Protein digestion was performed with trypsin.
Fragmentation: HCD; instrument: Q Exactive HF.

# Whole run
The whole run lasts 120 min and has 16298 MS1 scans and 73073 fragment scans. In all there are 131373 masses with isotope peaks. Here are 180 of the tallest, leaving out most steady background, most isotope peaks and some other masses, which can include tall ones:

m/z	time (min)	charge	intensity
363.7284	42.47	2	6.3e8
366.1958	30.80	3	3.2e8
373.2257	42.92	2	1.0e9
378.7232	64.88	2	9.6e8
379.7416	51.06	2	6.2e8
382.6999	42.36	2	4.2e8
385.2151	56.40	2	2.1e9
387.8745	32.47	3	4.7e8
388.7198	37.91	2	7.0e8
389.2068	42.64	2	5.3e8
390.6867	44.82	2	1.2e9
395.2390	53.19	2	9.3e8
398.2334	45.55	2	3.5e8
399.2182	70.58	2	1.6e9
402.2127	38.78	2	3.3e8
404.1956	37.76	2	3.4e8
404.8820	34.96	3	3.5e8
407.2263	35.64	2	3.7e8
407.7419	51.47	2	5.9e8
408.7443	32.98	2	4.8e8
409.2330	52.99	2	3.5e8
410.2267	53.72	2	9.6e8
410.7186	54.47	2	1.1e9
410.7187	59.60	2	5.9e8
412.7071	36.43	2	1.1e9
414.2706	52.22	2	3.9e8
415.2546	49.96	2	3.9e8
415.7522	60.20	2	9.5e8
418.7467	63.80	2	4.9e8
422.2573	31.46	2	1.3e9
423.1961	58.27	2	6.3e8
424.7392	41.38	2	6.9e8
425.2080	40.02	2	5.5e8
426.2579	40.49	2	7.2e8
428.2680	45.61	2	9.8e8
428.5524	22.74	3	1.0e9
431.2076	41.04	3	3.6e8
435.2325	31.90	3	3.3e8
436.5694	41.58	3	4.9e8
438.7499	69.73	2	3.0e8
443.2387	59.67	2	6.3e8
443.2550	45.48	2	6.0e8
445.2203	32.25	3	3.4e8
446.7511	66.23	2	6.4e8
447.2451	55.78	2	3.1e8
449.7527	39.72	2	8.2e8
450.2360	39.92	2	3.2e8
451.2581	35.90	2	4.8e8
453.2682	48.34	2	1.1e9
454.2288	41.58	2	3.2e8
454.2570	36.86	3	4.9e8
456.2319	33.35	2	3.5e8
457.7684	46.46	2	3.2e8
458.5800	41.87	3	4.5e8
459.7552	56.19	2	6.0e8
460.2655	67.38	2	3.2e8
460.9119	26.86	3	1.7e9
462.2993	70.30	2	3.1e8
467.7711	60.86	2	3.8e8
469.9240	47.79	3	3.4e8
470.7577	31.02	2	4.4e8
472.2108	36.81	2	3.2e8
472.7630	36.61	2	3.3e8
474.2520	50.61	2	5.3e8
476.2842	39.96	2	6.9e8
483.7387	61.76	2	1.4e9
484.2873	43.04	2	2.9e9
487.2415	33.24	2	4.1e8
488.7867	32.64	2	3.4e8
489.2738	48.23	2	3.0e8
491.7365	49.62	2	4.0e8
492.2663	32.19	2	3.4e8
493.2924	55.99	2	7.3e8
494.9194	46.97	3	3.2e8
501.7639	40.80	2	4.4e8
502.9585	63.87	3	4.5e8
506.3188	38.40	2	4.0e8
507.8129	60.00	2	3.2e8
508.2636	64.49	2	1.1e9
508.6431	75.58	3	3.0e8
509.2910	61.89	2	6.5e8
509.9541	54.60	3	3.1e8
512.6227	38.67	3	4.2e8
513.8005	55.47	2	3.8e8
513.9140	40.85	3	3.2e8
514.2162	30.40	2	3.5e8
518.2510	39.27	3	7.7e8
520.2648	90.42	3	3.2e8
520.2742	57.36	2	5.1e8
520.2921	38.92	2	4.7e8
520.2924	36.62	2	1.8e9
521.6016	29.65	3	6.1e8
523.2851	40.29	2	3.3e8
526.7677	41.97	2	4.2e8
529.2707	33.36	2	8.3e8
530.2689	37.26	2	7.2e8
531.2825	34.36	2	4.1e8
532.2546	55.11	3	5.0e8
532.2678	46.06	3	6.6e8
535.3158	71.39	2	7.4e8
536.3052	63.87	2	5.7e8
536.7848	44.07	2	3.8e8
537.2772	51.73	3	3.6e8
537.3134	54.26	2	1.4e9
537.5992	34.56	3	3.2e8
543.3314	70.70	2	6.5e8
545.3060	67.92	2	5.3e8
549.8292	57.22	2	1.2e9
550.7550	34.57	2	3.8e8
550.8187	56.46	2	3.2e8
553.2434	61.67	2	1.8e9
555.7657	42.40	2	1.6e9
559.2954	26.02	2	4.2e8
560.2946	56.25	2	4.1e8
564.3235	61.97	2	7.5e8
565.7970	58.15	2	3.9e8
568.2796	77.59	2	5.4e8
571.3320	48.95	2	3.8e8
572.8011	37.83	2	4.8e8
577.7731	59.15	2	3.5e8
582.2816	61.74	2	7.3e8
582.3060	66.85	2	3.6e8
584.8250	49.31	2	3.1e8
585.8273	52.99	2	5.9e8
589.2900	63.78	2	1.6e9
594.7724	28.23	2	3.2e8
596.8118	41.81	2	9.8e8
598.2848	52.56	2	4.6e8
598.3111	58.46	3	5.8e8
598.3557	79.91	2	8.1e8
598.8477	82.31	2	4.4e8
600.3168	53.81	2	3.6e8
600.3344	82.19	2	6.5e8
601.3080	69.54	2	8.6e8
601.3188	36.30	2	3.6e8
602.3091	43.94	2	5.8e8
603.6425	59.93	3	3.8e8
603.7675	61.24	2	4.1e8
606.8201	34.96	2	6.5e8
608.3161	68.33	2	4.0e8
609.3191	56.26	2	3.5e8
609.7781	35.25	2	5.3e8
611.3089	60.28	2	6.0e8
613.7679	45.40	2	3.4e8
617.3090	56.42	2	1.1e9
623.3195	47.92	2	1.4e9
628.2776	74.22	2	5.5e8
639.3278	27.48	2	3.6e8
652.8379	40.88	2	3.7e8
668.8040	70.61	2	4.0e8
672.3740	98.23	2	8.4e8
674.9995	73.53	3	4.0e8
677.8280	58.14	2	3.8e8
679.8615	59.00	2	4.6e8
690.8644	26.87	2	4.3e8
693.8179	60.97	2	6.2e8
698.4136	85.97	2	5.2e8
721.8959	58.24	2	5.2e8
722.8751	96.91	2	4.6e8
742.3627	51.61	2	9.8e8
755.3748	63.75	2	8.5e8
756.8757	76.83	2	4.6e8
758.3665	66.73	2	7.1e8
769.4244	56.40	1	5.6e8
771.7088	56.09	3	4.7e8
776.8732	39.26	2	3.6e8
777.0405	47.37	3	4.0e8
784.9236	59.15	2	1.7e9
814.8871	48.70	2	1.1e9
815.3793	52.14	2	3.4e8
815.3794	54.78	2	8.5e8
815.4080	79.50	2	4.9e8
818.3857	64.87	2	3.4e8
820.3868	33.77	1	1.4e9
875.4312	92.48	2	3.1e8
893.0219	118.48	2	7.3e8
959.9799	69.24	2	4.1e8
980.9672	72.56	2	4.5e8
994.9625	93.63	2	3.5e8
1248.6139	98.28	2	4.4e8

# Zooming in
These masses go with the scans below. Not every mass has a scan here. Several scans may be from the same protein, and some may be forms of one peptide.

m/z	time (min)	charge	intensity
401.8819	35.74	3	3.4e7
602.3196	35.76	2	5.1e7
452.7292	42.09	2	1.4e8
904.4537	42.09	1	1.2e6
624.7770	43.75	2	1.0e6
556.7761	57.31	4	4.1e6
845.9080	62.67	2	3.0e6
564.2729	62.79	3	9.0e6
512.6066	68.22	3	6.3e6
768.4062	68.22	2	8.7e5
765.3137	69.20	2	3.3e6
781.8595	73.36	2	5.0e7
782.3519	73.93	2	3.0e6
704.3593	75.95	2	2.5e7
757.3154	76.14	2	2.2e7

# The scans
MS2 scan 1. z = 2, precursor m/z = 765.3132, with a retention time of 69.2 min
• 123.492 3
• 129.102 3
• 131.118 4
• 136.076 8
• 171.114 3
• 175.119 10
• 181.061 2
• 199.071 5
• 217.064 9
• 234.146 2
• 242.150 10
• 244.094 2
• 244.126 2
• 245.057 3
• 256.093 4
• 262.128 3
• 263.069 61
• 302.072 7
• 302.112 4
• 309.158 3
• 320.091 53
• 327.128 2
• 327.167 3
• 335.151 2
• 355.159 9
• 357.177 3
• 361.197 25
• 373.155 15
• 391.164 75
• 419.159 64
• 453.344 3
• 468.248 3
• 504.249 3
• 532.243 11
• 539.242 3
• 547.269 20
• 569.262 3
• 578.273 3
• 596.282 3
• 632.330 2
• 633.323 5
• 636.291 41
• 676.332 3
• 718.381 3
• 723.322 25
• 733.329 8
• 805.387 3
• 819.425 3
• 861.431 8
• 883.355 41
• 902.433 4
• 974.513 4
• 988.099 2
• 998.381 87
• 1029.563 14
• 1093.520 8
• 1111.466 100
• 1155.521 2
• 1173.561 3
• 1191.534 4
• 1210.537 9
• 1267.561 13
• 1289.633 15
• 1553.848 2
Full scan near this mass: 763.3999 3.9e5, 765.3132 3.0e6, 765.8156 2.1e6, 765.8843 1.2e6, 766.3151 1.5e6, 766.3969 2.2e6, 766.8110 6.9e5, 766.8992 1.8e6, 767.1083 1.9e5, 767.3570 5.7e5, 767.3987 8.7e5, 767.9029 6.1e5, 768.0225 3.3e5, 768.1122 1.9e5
Ion assignments:
175.119	y1
199.071	b2-CH4SO
245.057	b2-H2O
256.093	b3-CH4SO
263.069	b2
320.091	b3
335.151	y2
355.159	b4-CH4SO
391.164	a4
419.159	b4
468.248	b5-CH4SO
504.249	a5
532.243	b5
539.242	y4
636.291	y5
723.322	y6
883.355	y7
998.381	y8
1111.466	y9
1210.537	y10
1267.561	y11
Candidate: M(ox)DGVIDC(cam)SPFGC(cam)R (almost certain)
From: S-ribosylhomocysteine lyase (luxS, A0A3Q8CX78, Liquorilactobacillus hordei)

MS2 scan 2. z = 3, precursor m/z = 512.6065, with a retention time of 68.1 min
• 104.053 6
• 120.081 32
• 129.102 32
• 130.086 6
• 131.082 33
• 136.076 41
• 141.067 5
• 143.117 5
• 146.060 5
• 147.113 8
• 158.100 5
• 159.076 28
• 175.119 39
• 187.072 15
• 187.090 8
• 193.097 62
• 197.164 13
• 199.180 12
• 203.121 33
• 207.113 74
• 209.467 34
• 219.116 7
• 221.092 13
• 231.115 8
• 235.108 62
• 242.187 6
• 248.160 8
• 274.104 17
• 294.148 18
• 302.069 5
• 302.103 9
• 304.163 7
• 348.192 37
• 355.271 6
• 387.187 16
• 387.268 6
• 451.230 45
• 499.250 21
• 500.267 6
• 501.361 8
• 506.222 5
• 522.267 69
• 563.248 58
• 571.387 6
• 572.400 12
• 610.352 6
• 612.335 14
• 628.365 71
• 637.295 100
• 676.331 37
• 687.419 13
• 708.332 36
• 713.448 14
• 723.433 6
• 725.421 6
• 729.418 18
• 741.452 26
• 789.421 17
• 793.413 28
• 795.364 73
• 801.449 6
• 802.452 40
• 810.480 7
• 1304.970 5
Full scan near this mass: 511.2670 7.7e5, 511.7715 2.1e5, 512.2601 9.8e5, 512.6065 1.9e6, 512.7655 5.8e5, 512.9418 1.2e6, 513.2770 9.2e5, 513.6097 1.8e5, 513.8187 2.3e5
Ion assignments:
120.081	immonium F
175.119	y1
242.187	b2
274.104	int(SEG)
304.163	y2
355.271	b3
387.187	int(LSEG)
451.230	y3
522.267	y4
610.352	b6-H2O
628.365	b6
637.295	y5
708.332	y6
741.452	b7
795.364	y7
810.480	b8-H2O
Candidate: KILSEGISADAFER (almost certain)
From: S-ribosylhomocysteine lyase (luxS, A0A3Q8CX78, Liquorilactobacillus hordei)
Likely co-fragmented peptide: SFLLGPDM(ox)K [z=2] - y1 147.113, b2 235.108, y2 294.148, b3 348.192, y5 563.248, y6 676.331, y7 789.421

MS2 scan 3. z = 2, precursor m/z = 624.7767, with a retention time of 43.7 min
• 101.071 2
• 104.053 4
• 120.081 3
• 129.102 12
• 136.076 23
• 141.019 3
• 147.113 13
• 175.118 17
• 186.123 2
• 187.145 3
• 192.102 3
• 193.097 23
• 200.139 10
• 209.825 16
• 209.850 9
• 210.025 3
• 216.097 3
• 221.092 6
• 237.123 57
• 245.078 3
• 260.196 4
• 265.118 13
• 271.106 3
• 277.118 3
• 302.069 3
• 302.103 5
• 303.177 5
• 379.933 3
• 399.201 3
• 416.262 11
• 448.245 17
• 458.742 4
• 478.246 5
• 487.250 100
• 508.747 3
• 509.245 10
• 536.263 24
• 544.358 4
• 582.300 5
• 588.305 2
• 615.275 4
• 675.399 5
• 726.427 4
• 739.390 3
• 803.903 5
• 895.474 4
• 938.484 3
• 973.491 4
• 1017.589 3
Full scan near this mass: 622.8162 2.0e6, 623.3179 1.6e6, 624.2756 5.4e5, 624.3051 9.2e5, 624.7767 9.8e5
Ion assignments: none
Candidate: no peptide assigned

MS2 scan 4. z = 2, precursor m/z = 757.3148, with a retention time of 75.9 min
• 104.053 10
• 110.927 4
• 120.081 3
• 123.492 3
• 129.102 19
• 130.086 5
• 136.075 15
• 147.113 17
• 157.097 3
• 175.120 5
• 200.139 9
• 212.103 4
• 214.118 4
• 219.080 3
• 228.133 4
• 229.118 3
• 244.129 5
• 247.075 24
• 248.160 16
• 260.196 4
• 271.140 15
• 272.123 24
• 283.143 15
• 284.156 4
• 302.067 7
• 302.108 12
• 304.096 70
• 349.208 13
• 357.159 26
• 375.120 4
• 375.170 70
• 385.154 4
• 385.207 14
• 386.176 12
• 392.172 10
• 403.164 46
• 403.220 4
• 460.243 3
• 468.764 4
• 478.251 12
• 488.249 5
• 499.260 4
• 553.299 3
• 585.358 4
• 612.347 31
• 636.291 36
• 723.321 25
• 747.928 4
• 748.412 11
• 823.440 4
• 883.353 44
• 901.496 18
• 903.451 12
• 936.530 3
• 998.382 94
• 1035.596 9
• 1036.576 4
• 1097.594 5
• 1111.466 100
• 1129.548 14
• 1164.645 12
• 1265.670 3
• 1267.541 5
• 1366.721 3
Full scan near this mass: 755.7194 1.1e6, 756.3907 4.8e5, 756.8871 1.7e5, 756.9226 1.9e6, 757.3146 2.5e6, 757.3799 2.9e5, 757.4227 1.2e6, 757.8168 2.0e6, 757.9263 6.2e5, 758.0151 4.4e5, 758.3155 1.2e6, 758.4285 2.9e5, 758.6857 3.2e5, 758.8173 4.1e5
Relative to scan 1, this peptide measures about 16.00 Da lighter. Recurring here: that scan's y1, y5, y6, y7, y8 and y9. Moved by the same mass: that scan's b2 to 247.075, b3 to 304.096, b4 to 403.164.
Ion assignments:
104.053	immonium M
120.081	immonium F
129.102	int(GV-CO)
157.097	int(GV)
175.120	y1
219.080	a2
229.118	int(ID)
247.075	b2
272.123	int(DGV)
304.096	b3
375.170	a4
385.154	b4-H2O
385.207	int(DGVI)
392.172	y3
403.164	b4
636.291	y5
723.321	y6
883.353	y7
998.382	y8
1111.466	y9
Candidate: MDGVIDC(cam)SPFGC(cam)R (almost certain)
From: S-ribosylhomocysteine lyase (luxS, A0A3Q8CX78, Liquorilactobacillus hordei)
Likely co-fragmented peptide: RNDLIPNLVETTK [z=2] - y1 147.113, y2 248.160, y3 349.208, b3 386.176, y4 478.251, b4 499.260, b5 612.347, b7 823.440, y8 901.496, b8 936.530, b9 1035.596

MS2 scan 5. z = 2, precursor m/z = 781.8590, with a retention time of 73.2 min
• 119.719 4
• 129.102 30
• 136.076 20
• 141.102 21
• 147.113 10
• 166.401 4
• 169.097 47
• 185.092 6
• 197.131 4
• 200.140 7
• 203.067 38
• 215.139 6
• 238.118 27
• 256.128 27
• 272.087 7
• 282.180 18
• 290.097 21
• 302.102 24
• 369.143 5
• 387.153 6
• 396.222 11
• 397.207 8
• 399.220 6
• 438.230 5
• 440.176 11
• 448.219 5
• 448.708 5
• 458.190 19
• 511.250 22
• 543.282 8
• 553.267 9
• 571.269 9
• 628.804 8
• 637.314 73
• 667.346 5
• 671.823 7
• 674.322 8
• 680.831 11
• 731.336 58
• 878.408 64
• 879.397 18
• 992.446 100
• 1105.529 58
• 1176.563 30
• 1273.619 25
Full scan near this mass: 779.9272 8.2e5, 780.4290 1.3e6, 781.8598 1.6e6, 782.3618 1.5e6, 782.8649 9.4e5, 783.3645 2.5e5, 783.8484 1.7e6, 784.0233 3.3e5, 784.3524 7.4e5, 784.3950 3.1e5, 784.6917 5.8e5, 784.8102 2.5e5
Ion assignments:
129.102	y1-H2O
136.076	immonium Y
141.102	int(PA-CO)
147.113	y1
169.097	int(PA)
185.092	int(SP)
203.067	b2
238.118	int(SPA-H2O)
256.128	int(SPA)
272.087	b3-H2O
282.180	int(PAL)
290.097	b3
369.143	b4-H2O
387.153	b4
396.222	int(PALN)
397.207	y3
440.176	b5-H2O
458.190	b5
511.250	y4
553.267	y9 2+
571.269	b6
628.804	y11-NH3 2+
637.314	y11 2+
671.823	y12-H2O 2+
674.322	y5
680.831	y12 2+
731.336	y6
878.408	y7
992.446	y8
1105.529	y9
1176.563	y10
1273.619	y11
Candidate: SDSPALNFGYNSYK (almost certain)
From: Small ribosomal subunit protein uS12 (rpsL, A0A3S6QM34, Liquorilactobacillus hordei)

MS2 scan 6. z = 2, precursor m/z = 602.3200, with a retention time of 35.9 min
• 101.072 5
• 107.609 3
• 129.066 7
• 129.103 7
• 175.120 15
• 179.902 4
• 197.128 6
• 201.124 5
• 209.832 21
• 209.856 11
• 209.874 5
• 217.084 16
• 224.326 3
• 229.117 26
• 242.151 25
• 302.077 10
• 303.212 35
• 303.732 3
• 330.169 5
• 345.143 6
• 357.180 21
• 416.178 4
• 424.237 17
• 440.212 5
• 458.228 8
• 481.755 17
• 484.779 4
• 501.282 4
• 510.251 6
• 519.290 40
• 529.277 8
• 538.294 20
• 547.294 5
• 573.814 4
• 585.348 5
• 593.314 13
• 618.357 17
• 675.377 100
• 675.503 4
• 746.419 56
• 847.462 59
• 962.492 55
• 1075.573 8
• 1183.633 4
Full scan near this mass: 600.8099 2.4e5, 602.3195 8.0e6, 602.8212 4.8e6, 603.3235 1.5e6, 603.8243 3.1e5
Ion assignments:
101.072	a2
129.066	b2
129.103	y1-H2O
201.124	int(VT)
217.084	int(DT)
229.117	int(LD)
242.151	b3
303.212	y2
330.169	int(LDT)
345.143	int(DTAG)
357.180	b4
424.237	y8 2+
440.212	b5-H2O
458.228	b5
481.755	y9 2+
501.282	y4-H2O
519.290	y4
529.277	b11 2+
538.294	y10 2+
573.814	y11 2+
593.314	precursor-H2O 2+
618.357	y5
675.377	y6
746.419	y7
847.462	y8
962.492	y9
1075.573	y10
Candidate: GALDTAGVTDRK (almost certain)
From: Small ribosomal subunit protein uS12 (rpsL, A0A3S6QM34, Liquorilactobacillus hordei)

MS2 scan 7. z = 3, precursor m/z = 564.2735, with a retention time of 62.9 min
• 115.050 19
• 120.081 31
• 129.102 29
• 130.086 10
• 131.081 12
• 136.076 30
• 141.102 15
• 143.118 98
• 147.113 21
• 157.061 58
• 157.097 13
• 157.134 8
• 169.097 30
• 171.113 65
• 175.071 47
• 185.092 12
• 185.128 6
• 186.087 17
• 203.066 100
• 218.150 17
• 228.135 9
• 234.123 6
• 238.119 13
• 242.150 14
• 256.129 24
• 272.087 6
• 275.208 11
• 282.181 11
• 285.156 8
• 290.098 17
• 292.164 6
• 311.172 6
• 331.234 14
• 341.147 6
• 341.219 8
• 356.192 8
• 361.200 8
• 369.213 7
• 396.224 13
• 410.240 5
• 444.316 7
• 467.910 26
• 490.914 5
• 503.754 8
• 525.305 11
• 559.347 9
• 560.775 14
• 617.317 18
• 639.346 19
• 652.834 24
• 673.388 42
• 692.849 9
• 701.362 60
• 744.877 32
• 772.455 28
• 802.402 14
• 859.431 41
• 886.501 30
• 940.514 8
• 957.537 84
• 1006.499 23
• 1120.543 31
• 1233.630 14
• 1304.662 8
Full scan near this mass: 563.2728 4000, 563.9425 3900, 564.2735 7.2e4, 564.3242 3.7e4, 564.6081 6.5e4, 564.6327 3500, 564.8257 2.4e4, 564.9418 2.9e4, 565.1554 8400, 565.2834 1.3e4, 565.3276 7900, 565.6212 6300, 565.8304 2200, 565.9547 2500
Against scan 5, this peptide measures about 128.10 Da heavier. Recurring here: scan 5's b2, b3 and y1. Moved by the same mass: that scan's y3 to 525.305 (y4 here), y4 to 639.346 (y5 here), y5 to 802.402 (y6 here), y6 to 859.431 (y7 here), y7 to 1006.499 (y8 here).
Ion assignments:
120.081	immonium F
129.102	y1-H2O
130.086	y1-NH3
136.076	immonium Y
141.102	int(PA-CO)
147.113	y1
157.097	int(SP-CO)
157.134	int(AL-CO)
169.097	int(PA)
175.071	a2
185.092	int(SP)
185.128	int(AL)
203.066	b2
228.135	int(LN)
238.119	int(SPA-H2O)
256.129	int(SPA)
272.087	b3-H2O
275.208	y2
282.181	int(PAL)
290.098	b3
292.164	int(YK)
311.172	y5-H2O 2+
369.213	int(SPAL)
396.224	int(PALN)
467.910	y12 3+
503.754	y8 2+
525.305	y4
560.775	y9 2+
617.317	y10 2+
639.346	y5
652.834	y11 2+
692.849	y12-NH3 2+
701.362	y12 2+
744.877	y13 2+
802.402	y6
859.431	y7
1006.499	y8
1120.543	y9
1233.630	y10
1304.662	y11
Candidate: SDSPALNFGYNSYKK (almost certain)
From: Small ribosomal subunit protein uS12 (rpsL, A0A3S6QM34, Liquorilactobacillus hordei)
Likely co-fragmented peptide: AVANVNDIIAK [z=2] - b2 171.113, y2 218.150, b3 242.150, y3 331.234, b4 356.192, y4 444.316, y5 559.347, y6 673.388, y7 772.455, y8 886.501, y9 957.537

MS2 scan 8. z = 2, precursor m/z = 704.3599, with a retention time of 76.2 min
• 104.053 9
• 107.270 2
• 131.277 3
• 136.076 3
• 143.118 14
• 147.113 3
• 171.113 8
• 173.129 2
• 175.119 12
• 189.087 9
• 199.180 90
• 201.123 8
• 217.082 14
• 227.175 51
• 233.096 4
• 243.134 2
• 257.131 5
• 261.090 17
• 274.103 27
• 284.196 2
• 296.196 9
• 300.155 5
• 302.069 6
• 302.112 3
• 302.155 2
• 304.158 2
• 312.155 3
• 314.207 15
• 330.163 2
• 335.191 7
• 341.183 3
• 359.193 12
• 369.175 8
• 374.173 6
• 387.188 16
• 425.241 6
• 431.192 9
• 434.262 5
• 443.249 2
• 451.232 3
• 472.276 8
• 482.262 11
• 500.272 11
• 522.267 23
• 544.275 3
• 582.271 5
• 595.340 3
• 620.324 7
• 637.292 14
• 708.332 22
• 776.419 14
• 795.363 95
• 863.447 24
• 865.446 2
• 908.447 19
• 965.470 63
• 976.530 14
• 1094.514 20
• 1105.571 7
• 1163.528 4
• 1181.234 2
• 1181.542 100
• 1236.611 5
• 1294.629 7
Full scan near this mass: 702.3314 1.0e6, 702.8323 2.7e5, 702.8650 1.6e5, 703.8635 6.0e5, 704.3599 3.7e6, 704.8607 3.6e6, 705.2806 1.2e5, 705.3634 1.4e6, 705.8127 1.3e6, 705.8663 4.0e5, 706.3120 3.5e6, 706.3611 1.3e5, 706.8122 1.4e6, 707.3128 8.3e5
Compared with scan 2, this peptide measures about 128.09 Da lighter. Shared peaks include that scan's y1, y2, y3, y4, y5, y6 and y7. Moved by the same mass: scan 2's b3 to 227.175 (b2 here), b6 to 500.272 (b5 here).
Ion assignments:
143.118	int(GI-CO)
171.113	int(GI)
173.129	int(LS-CO)
175.119	y1
189.087	int(SE-CO)
199.180	a2
201.123	int(LS)
217.082	int(SE)
227.175	b2
274.103	int(SEG)
296.196	b3-H2O
300.155	int(EGI)
304.158	y2
312.155	int(LSE-H2O)
314.207	b3
330.163	int(LSE)
387.188	int(LSEG)
425.241	b4-H2O
443.249	b4
451.232	y3
472.276	a5
482.262	b5-H2O
500.272	b5
522.267	y4
582.271	y11-H2O 2+
595.340	b6-H2O
637.292	y5
708.332	y6
795.363	y7
908.447	y8
965.470	y9
1094.514	y10
1163.528	y11-H2O
1181.542	y11
1294.629	y12
Candidate: ILSEGISADAFER (almost certain)
From: S-ribosylhomocysteine lyase (luxS, A0A3Q8CX78, Liquorilactobacillus hordei)

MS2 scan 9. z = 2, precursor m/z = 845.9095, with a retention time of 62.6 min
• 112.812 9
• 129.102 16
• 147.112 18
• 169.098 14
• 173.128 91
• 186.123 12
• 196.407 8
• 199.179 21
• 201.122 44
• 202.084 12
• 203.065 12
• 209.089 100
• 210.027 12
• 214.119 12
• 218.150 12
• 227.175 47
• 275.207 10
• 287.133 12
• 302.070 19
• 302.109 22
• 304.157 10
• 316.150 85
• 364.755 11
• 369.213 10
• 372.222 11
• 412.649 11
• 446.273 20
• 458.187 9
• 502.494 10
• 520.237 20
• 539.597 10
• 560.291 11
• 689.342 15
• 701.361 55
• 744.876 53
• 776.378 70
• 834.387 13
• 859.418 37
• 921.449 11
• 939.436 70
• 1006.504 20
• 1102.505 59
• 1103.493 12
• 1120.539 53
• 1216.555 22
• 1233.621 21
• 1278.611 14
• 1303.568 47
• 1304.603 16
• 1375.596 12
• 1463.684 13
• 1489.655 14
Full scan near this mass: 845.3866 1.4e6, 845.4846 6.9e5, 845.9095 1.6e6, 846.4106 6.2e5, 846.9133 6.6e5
Same neutral mass as scan 7, in a different charge state and at about the same time. The peaks in common include that scan's b2, y1, y2, y8, y9, y10, y12 2+ and y13 2+.
Ion assignments:
129.102	y1-H2O
147.112	y1
203.065	b2
275.207	y2
369.213	int(SPAL)
458.187	b5
701.361	y12 2+
744.876	y13 2+
1006.504	y8
1120.539	y9
1233.621	y10
Candidate: SDSPALNFGYNSYKK (almost certain)
From: Small ribosomal subunit protein uS12 (rpsL, A0A3S6QM34, Liquorilactobacillus hordei)

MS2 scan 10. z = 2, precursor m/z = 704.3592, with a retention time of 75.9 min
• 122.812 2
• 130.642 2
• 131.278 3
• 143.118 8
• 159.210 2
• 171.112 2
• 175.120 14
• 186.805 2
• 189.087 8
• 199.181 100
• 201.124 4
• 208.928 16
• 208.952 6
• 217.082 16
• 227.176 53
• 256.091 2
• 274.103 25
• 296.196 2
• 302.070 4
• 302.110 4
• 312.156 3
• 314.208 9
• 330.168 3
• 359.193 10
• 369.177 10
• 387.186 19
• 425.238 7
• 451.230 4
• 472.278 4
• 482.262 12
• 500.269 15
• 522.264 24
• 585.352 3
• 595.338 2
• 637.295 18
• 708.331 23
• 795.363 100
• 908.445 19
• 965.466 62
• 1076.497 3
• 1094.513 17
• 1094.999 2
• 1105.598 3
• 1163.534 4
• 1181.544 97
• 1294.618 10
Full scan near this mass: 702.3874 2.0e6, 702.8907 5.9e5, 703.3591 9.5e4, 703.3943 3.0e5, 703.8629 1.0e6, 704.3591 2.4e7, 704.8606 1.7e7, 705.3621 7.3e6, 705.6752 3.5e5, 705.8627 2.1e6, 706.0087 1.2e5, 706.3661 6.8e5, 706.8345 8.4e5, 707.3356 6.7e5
Same precursor as scan 8 and at about the same time. Shared peaks include scan 8's y5, y6, y7, y8, y9, y10, y11 and y12.
Ion assignments:
143.118	int(GI-CO)
171.112	int(GI)
175.120	y1
189.087	int(SE-CO)
199.181	a2
201.124	int(LS)
217.082	int(SE)
227.176	b2
256.091	int(SEG-H2O)
274.103	int(SEG)
296.196	b3-H2O
312.156	int(LSE-H2O)
314.208	b3
330.168	int(LSE)
387.186	int(LSEG)
425.238	b4-H2O
451.230	y3
472.278	a5
482.262	b5-H2O
500.269	b5
522.264	y4
637.295	y5
708.331	y6
795.363	y7
908.445	y8
965.466	y9
1076.497	y10-H2O
1094.513	y10
1163.534	y11-H2O
1181.544	y11
1294.618	y12
Candidate: ILSEGISADAFER (almost certain)
From: S-ribosylhomocysteine lyase (luxS, A0A3Q8CX78, Liquorilactobacillus hordei)

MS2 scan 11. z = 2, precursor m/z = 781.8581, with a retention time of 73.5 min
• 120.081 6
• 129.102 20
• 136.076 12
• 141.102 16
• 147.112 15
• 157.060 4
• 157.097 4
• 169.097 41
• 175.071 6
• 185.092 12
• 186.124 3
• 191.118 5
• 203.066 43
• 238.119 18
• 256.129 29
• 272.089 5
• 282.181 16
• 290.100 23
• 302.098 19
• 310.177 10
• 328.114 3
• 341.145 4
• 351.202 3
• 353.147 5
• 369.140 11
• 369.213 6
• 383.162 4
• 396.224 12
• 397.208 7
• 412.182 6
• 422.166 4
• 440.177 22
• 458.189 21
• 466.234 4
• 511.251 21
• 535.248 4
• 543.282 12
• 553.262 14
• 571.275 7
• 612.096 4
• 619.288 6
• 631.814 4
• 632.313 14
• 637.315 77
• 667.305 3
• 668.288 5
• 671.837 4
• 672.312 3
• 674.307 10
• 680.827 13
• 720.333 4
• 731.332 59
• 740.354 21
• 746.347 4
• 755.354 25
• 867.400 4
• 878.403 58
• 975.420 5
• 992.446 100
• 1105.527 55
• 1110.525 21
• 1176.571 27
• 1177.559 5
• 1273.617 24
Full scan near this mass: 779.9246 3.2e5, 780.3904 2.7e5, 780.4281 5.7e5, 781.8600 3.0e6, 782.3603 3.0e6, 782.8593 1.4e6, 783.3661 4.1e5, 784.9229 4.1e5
The same precursor as scan 5 and at about the same time. The peaks in common include that scan's y7, y8, y9, y9 2+, y10, y11, y11 2+ and y12 2+.
Ion assignments:
120.081	immonium F
129.102	y1-H2O
136.076	immonium Y
141.102	int(PA-CO)
147.112	y1
157.097	int(SP-CO)
169.097	int(PA)
175.071	a2
185.092	int(SP)
203.066	b2
238.119	int(SPA-H2O)
256.129	int(SPA)
272.089	b3-H2O
282.181	int(PAL)
290.100	b3
310.177	y2
369.140	b4-H2O
369.213	int(SPAL)
396.224	int(PALN)
397.208	y3
422.166	int(GYNS)
440.177	b5-H2O
458.189	b5
511.251	y4
553.262	y9 2+
571.275	b6
637.315	y11 2+
667.305	b7-H2O
668.288	b7-NH3
672.312	y12-NH3 2+
674.307	y5
680.827	y12 2+
731.332	y6
878.403	y7
975.420	y8-NH3
992.446	y8
1105.527	y9
1176.571	y10
1273.617	y11
Candidate: SDSPALNFGYNSYK (almost certain)
From: Small ribosomal subunit protein uS12 (rpsL, A0A3S6QM34, Liquorilactobacillus hordei)

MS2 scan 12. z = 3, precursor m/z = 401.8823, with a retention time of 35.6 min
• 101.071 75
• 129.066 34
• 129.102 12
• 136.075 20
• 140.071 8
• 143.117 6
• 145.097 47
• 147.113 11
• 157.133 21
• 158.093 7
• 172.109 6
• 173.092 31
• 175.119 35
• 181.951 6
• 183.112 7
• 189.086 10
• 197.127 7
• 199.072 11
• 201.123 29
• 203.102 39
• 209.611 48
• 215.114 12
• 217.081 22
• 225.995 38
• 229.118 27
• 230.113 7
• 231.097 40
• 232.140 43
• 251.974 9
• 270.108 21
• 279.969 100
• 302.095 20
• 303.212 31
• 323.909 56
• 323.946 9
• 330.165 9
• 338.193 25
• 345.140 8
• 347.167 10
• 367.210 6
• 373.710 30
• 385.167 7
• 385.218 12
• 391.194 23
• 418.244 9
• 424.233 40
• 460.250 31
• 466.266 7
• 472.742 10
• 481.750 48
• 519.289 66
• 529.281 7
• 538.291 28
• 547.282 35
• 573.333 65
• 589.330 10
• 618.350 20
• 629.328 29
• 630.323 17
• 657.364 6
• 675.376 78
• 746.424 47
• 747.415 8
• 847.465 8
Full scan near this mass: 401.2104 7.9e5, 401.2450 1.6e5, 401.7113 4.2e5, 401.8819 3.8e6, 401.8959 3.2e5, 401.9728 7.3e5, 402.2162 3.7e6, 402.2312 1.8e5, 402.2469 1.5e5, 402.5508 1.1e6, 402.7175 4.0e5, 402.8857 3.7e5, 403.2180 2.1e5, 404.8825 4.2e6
Same neutral mass as scan 6, in a different charge state and at about the same time. Shared peaks include that scan's y4, y5, y6, y7, y8, y8 2+, y9 2+ and y10 2+.
Ion assignments:
101.071	a2
129.066	b2
129.102	y1-H2O
147.113	y1
230.113	int(TAG)
303.212	y2
330.165	int(LDT)
338.193	y6 2+
345.140	int(DTAG)
373.710	y7 2+
418.244	y3
424.233	y8 2+
472.742	y9-H2O 2+
481.750	y9 2+
519.289	y4
529.281	y10-H2O 2+
538.291	y10 2+
618.350	y5
657.364	y6-H2O
675.376	y6
746.424	y7
847.465	y8
Candidate: GALDTAGVTDRK (almost certain)
From: Small ribosomal subunit protein uS12 (rpsL, A0A3S6QM34, Liquorilactobacillus hordei)

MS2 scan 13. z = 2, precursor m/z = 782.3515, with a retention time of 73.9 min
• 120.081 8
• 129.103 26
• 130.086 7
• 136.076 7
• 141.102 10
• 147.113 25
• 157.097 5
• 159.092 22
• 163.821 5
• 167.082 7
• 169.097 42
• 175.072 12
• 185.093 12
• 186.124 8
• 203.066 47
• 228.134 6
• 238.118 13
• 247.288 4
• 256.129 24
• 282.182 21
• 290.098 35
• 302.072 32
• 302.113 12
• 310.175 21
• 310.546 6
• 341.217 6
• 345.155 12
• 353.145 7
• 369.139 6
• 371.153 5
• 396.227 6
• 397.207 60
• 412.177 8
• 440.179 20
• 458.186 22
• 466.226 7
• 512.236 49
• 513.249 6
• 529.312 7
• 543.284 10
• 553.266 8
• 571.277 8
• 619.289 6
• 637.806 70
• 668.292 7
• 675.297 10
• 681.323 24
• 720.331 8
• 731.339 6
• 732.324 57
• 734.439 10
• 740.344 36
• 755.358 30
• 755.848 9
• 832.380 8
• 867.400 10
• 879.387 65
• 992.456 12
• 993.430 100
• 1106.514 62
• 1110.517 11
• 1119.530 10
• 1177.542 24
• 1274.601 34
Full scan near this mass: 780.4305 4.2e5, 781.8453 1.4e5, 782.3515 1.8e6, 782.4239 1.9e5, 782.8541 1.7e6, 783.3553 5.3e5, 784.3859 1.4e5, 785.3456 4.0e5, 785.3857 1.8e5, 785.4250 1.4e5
Relative to scan 5, the neutral mass is about 0.98 Da heavier. Recurring here: scan 5's b2, b3, b5, b6, y1 and y3. Moved by the same mass: scan 5's y4 to 512.236, y5 to 675.297, y6 to 732.324, y7 to 879.387, y8 to 993.430.
Ion assignments:
120.081	immonium F
129.103	y1-H2O
130.086	y1-NH3
136.076	immonium Y
141.102	int(PA-CO)
147.113	y1
157.097	int(SP-CO)
167.082	int(SP-H2O)
169.097	int(PA)
175.072	a2
185.093	int(SP)
203.066	b2
228.134	int(LN)
238.118	int(SPA-H2O)
256.129	int(SPA)
282.182	int(PAL)
290.098	b3
310.175	y2
369.139	b4-H2O
371.153	int(DSPA)
396.227	int(PALN)
397.207	y3
440.179	b5-H2O
458.186	b5
512.236	y4
553.266	b6-H2O
571.277	b6
637.806	y11 2+
668.292	b7-NH3
675.297	y5
681.323	y12 2+
732.324	y6
832.380	b8
879.387	y7
993.430	y8
1106.514	y9
1177.542	y10
1274.601	y11
Candidate: SDSPALNFGYN(deam)SYK (almost certain)
From: Small ribosomal subunit protein uS12 (rpsL, A0A3S6QM34, Liquorilactobacillus hordei)

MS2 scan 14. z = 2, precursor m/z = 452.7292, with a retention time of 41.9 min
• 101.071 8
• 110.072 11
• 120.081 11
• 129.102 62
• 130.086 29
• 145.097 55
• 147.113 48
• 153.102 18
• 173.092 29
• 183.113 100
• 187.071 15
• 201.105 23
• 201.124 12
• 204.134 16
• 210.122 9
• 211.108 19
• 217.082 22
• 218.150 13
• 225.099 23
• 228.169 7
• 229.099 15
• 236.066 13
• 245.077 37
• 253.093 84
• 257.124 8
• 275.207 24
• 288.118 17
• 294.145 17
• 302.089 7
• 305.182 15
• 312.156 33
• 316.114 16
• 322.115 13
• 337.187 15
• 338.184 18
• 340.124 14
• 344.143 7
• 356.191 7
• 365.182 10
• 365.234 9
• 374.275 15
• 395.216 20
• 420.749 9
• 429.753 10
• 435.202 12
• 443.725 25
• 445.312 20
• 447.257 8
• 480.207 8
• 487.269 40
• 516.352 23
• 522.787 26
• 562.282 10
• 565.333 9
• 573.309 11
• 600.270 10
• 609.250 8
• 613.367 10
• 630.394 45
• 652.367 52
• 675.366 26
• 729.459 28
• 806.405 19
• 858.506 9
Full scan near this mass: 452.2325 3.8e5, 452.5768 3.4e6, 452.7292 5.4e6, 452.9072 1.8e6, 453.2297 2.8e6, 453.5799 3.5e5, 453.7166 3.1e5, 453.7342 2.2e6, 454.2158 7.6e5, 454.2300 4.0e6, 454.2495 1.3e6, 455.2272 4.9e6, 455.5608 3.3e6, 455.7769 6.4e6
Ion assignments:
110.072	immonium H
120.081	immonium F
129.102	y1-H2O
130.086	y1-NH3
147.113	y1
201.124	y2-NH3
218.150	y2
225.099	a2
253.093	b2
305.182	y3
322.115	b3-H2O
338.184	int(HSL)
340.124	b3
395.216	y7 2+
435.202	b4-H2O
443.725	precursor-H2O 2+
565.333	y5
652.367	y6
Candidate: DHSLFSAK (almost certain)
From: S-ribosylhomocysteine lyase (luxS, A0A3Q8CX78, Liquorilactobacillus hordei)

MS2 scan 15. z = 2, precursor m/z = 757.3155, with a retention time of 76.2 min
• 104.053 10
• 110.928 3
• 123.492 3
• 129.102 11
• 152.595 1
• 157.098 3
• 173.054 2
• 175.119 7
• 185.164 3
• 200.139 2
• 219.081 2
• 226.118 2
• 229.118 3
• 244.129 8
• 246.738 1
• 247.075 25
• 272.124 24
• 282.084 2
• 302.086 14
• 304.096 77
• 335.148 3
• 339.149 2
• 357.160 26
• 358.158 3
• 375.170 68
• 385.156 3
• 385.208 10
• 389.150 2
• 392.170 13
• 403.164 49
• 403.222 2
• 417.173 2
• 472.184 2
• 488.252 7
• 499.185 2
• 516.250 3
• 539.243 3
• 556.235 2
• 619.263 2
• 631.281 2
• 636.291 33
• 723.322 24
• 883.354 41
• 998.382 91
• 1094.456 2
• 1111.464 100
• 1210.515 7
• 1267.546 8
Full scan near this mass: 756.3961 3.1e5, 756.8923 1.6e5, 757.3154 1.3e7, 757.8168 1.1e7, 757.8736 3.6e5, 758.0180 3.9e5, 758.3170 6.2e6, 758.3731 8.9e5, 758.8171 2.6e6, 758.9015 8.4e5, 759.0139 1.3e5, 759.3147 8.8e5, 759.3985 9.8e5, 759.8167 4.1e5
The same precursor as scan 4 and at about the same time. The peaks in common include scan 4's b4, y1, y3, y5, y6, y7, y8 and y9.
Ion assignments:
104.053	immonium M
129.102	int(GV-CO)
157.098	int(GV)
173.054	int(DG)
175.119	y1
219.081	a2
229.118	int(ID)
247.075	b2
272.124	int(DGV)
304.096	b3
335.148	y2
375.170	a4
385.156	b4-H2O
385.208	int(DGVI)
389.150	int(IDC(cam))
392.170	y3
403.164	b4
488.252	a5
516.250	b5
539.243	y4
556.235	y9 2+
619.263	y5-NH3
631.281	b6
636.291	y5
723.322	y6
883.354	y7
998.382	y8
1111.464	y9
1210.515	y10
1267.546	y11
Candidate: MDGVIDC(cam)SPFGC(cam)R (almost certain)
From: S-ribosylhomocysteine lyase (luxS, A0A3Q8CX78, Liquorilactobacillus hordei)

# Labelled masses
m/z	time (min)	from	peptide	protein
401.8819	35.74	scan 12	GALDTAGVTDRK	rpsL
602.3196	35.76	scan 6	GALDTAGVTDRK	rpsL
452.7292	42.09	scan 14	DHSLFSAK	luxS
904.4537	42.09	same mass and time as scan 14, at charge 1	DHSLFSAK	luxS
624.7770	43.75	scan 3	not assigned	-
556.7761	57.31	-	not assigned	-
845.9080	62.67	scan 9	SDSPALNFGYNSYKK	rpsL
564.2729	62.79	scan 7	SDSPALNFGYNSYKK	rpsL
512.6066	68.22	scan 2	KILSEGISADAFER	luxS
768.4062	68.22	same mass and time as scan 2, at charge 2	KILSEGISADAFER	luxS
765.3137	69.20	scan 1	M(ox)DGVIDC(cam)SPFGC(cam)R	luxS
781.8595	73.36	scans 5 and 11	SDSPALNFGYNSYK	rpsL
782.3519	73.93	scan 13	SDSPALNFGYN(deam)SYK	rpsL
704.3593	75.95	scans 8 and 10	ILSEGISADAFER	luxS
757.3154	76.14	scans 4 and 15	MDGVIDC(cam)SPFGC(cam)R	luxS

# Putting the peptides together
- Scans 1, 2, 4, 8, 10, 14 and 15: 4 peptides of S-ribosylhomocysteine lyase (luxS, A0A3Q8CX78, Liquorilactobacillus hordei). These scans cover residues 68-80, 128-135 and 140-153 of its 156 residues.
- Scans 5, 6, 7, 9, 11, 12 and 13: 3 peptides of Small ribosomal subunit protein uS12 (rpsL, A0A3S6QM34, Liquorilactobacillus hordei). These scans cover residues 19-33 and 113-124 of its 137 residues.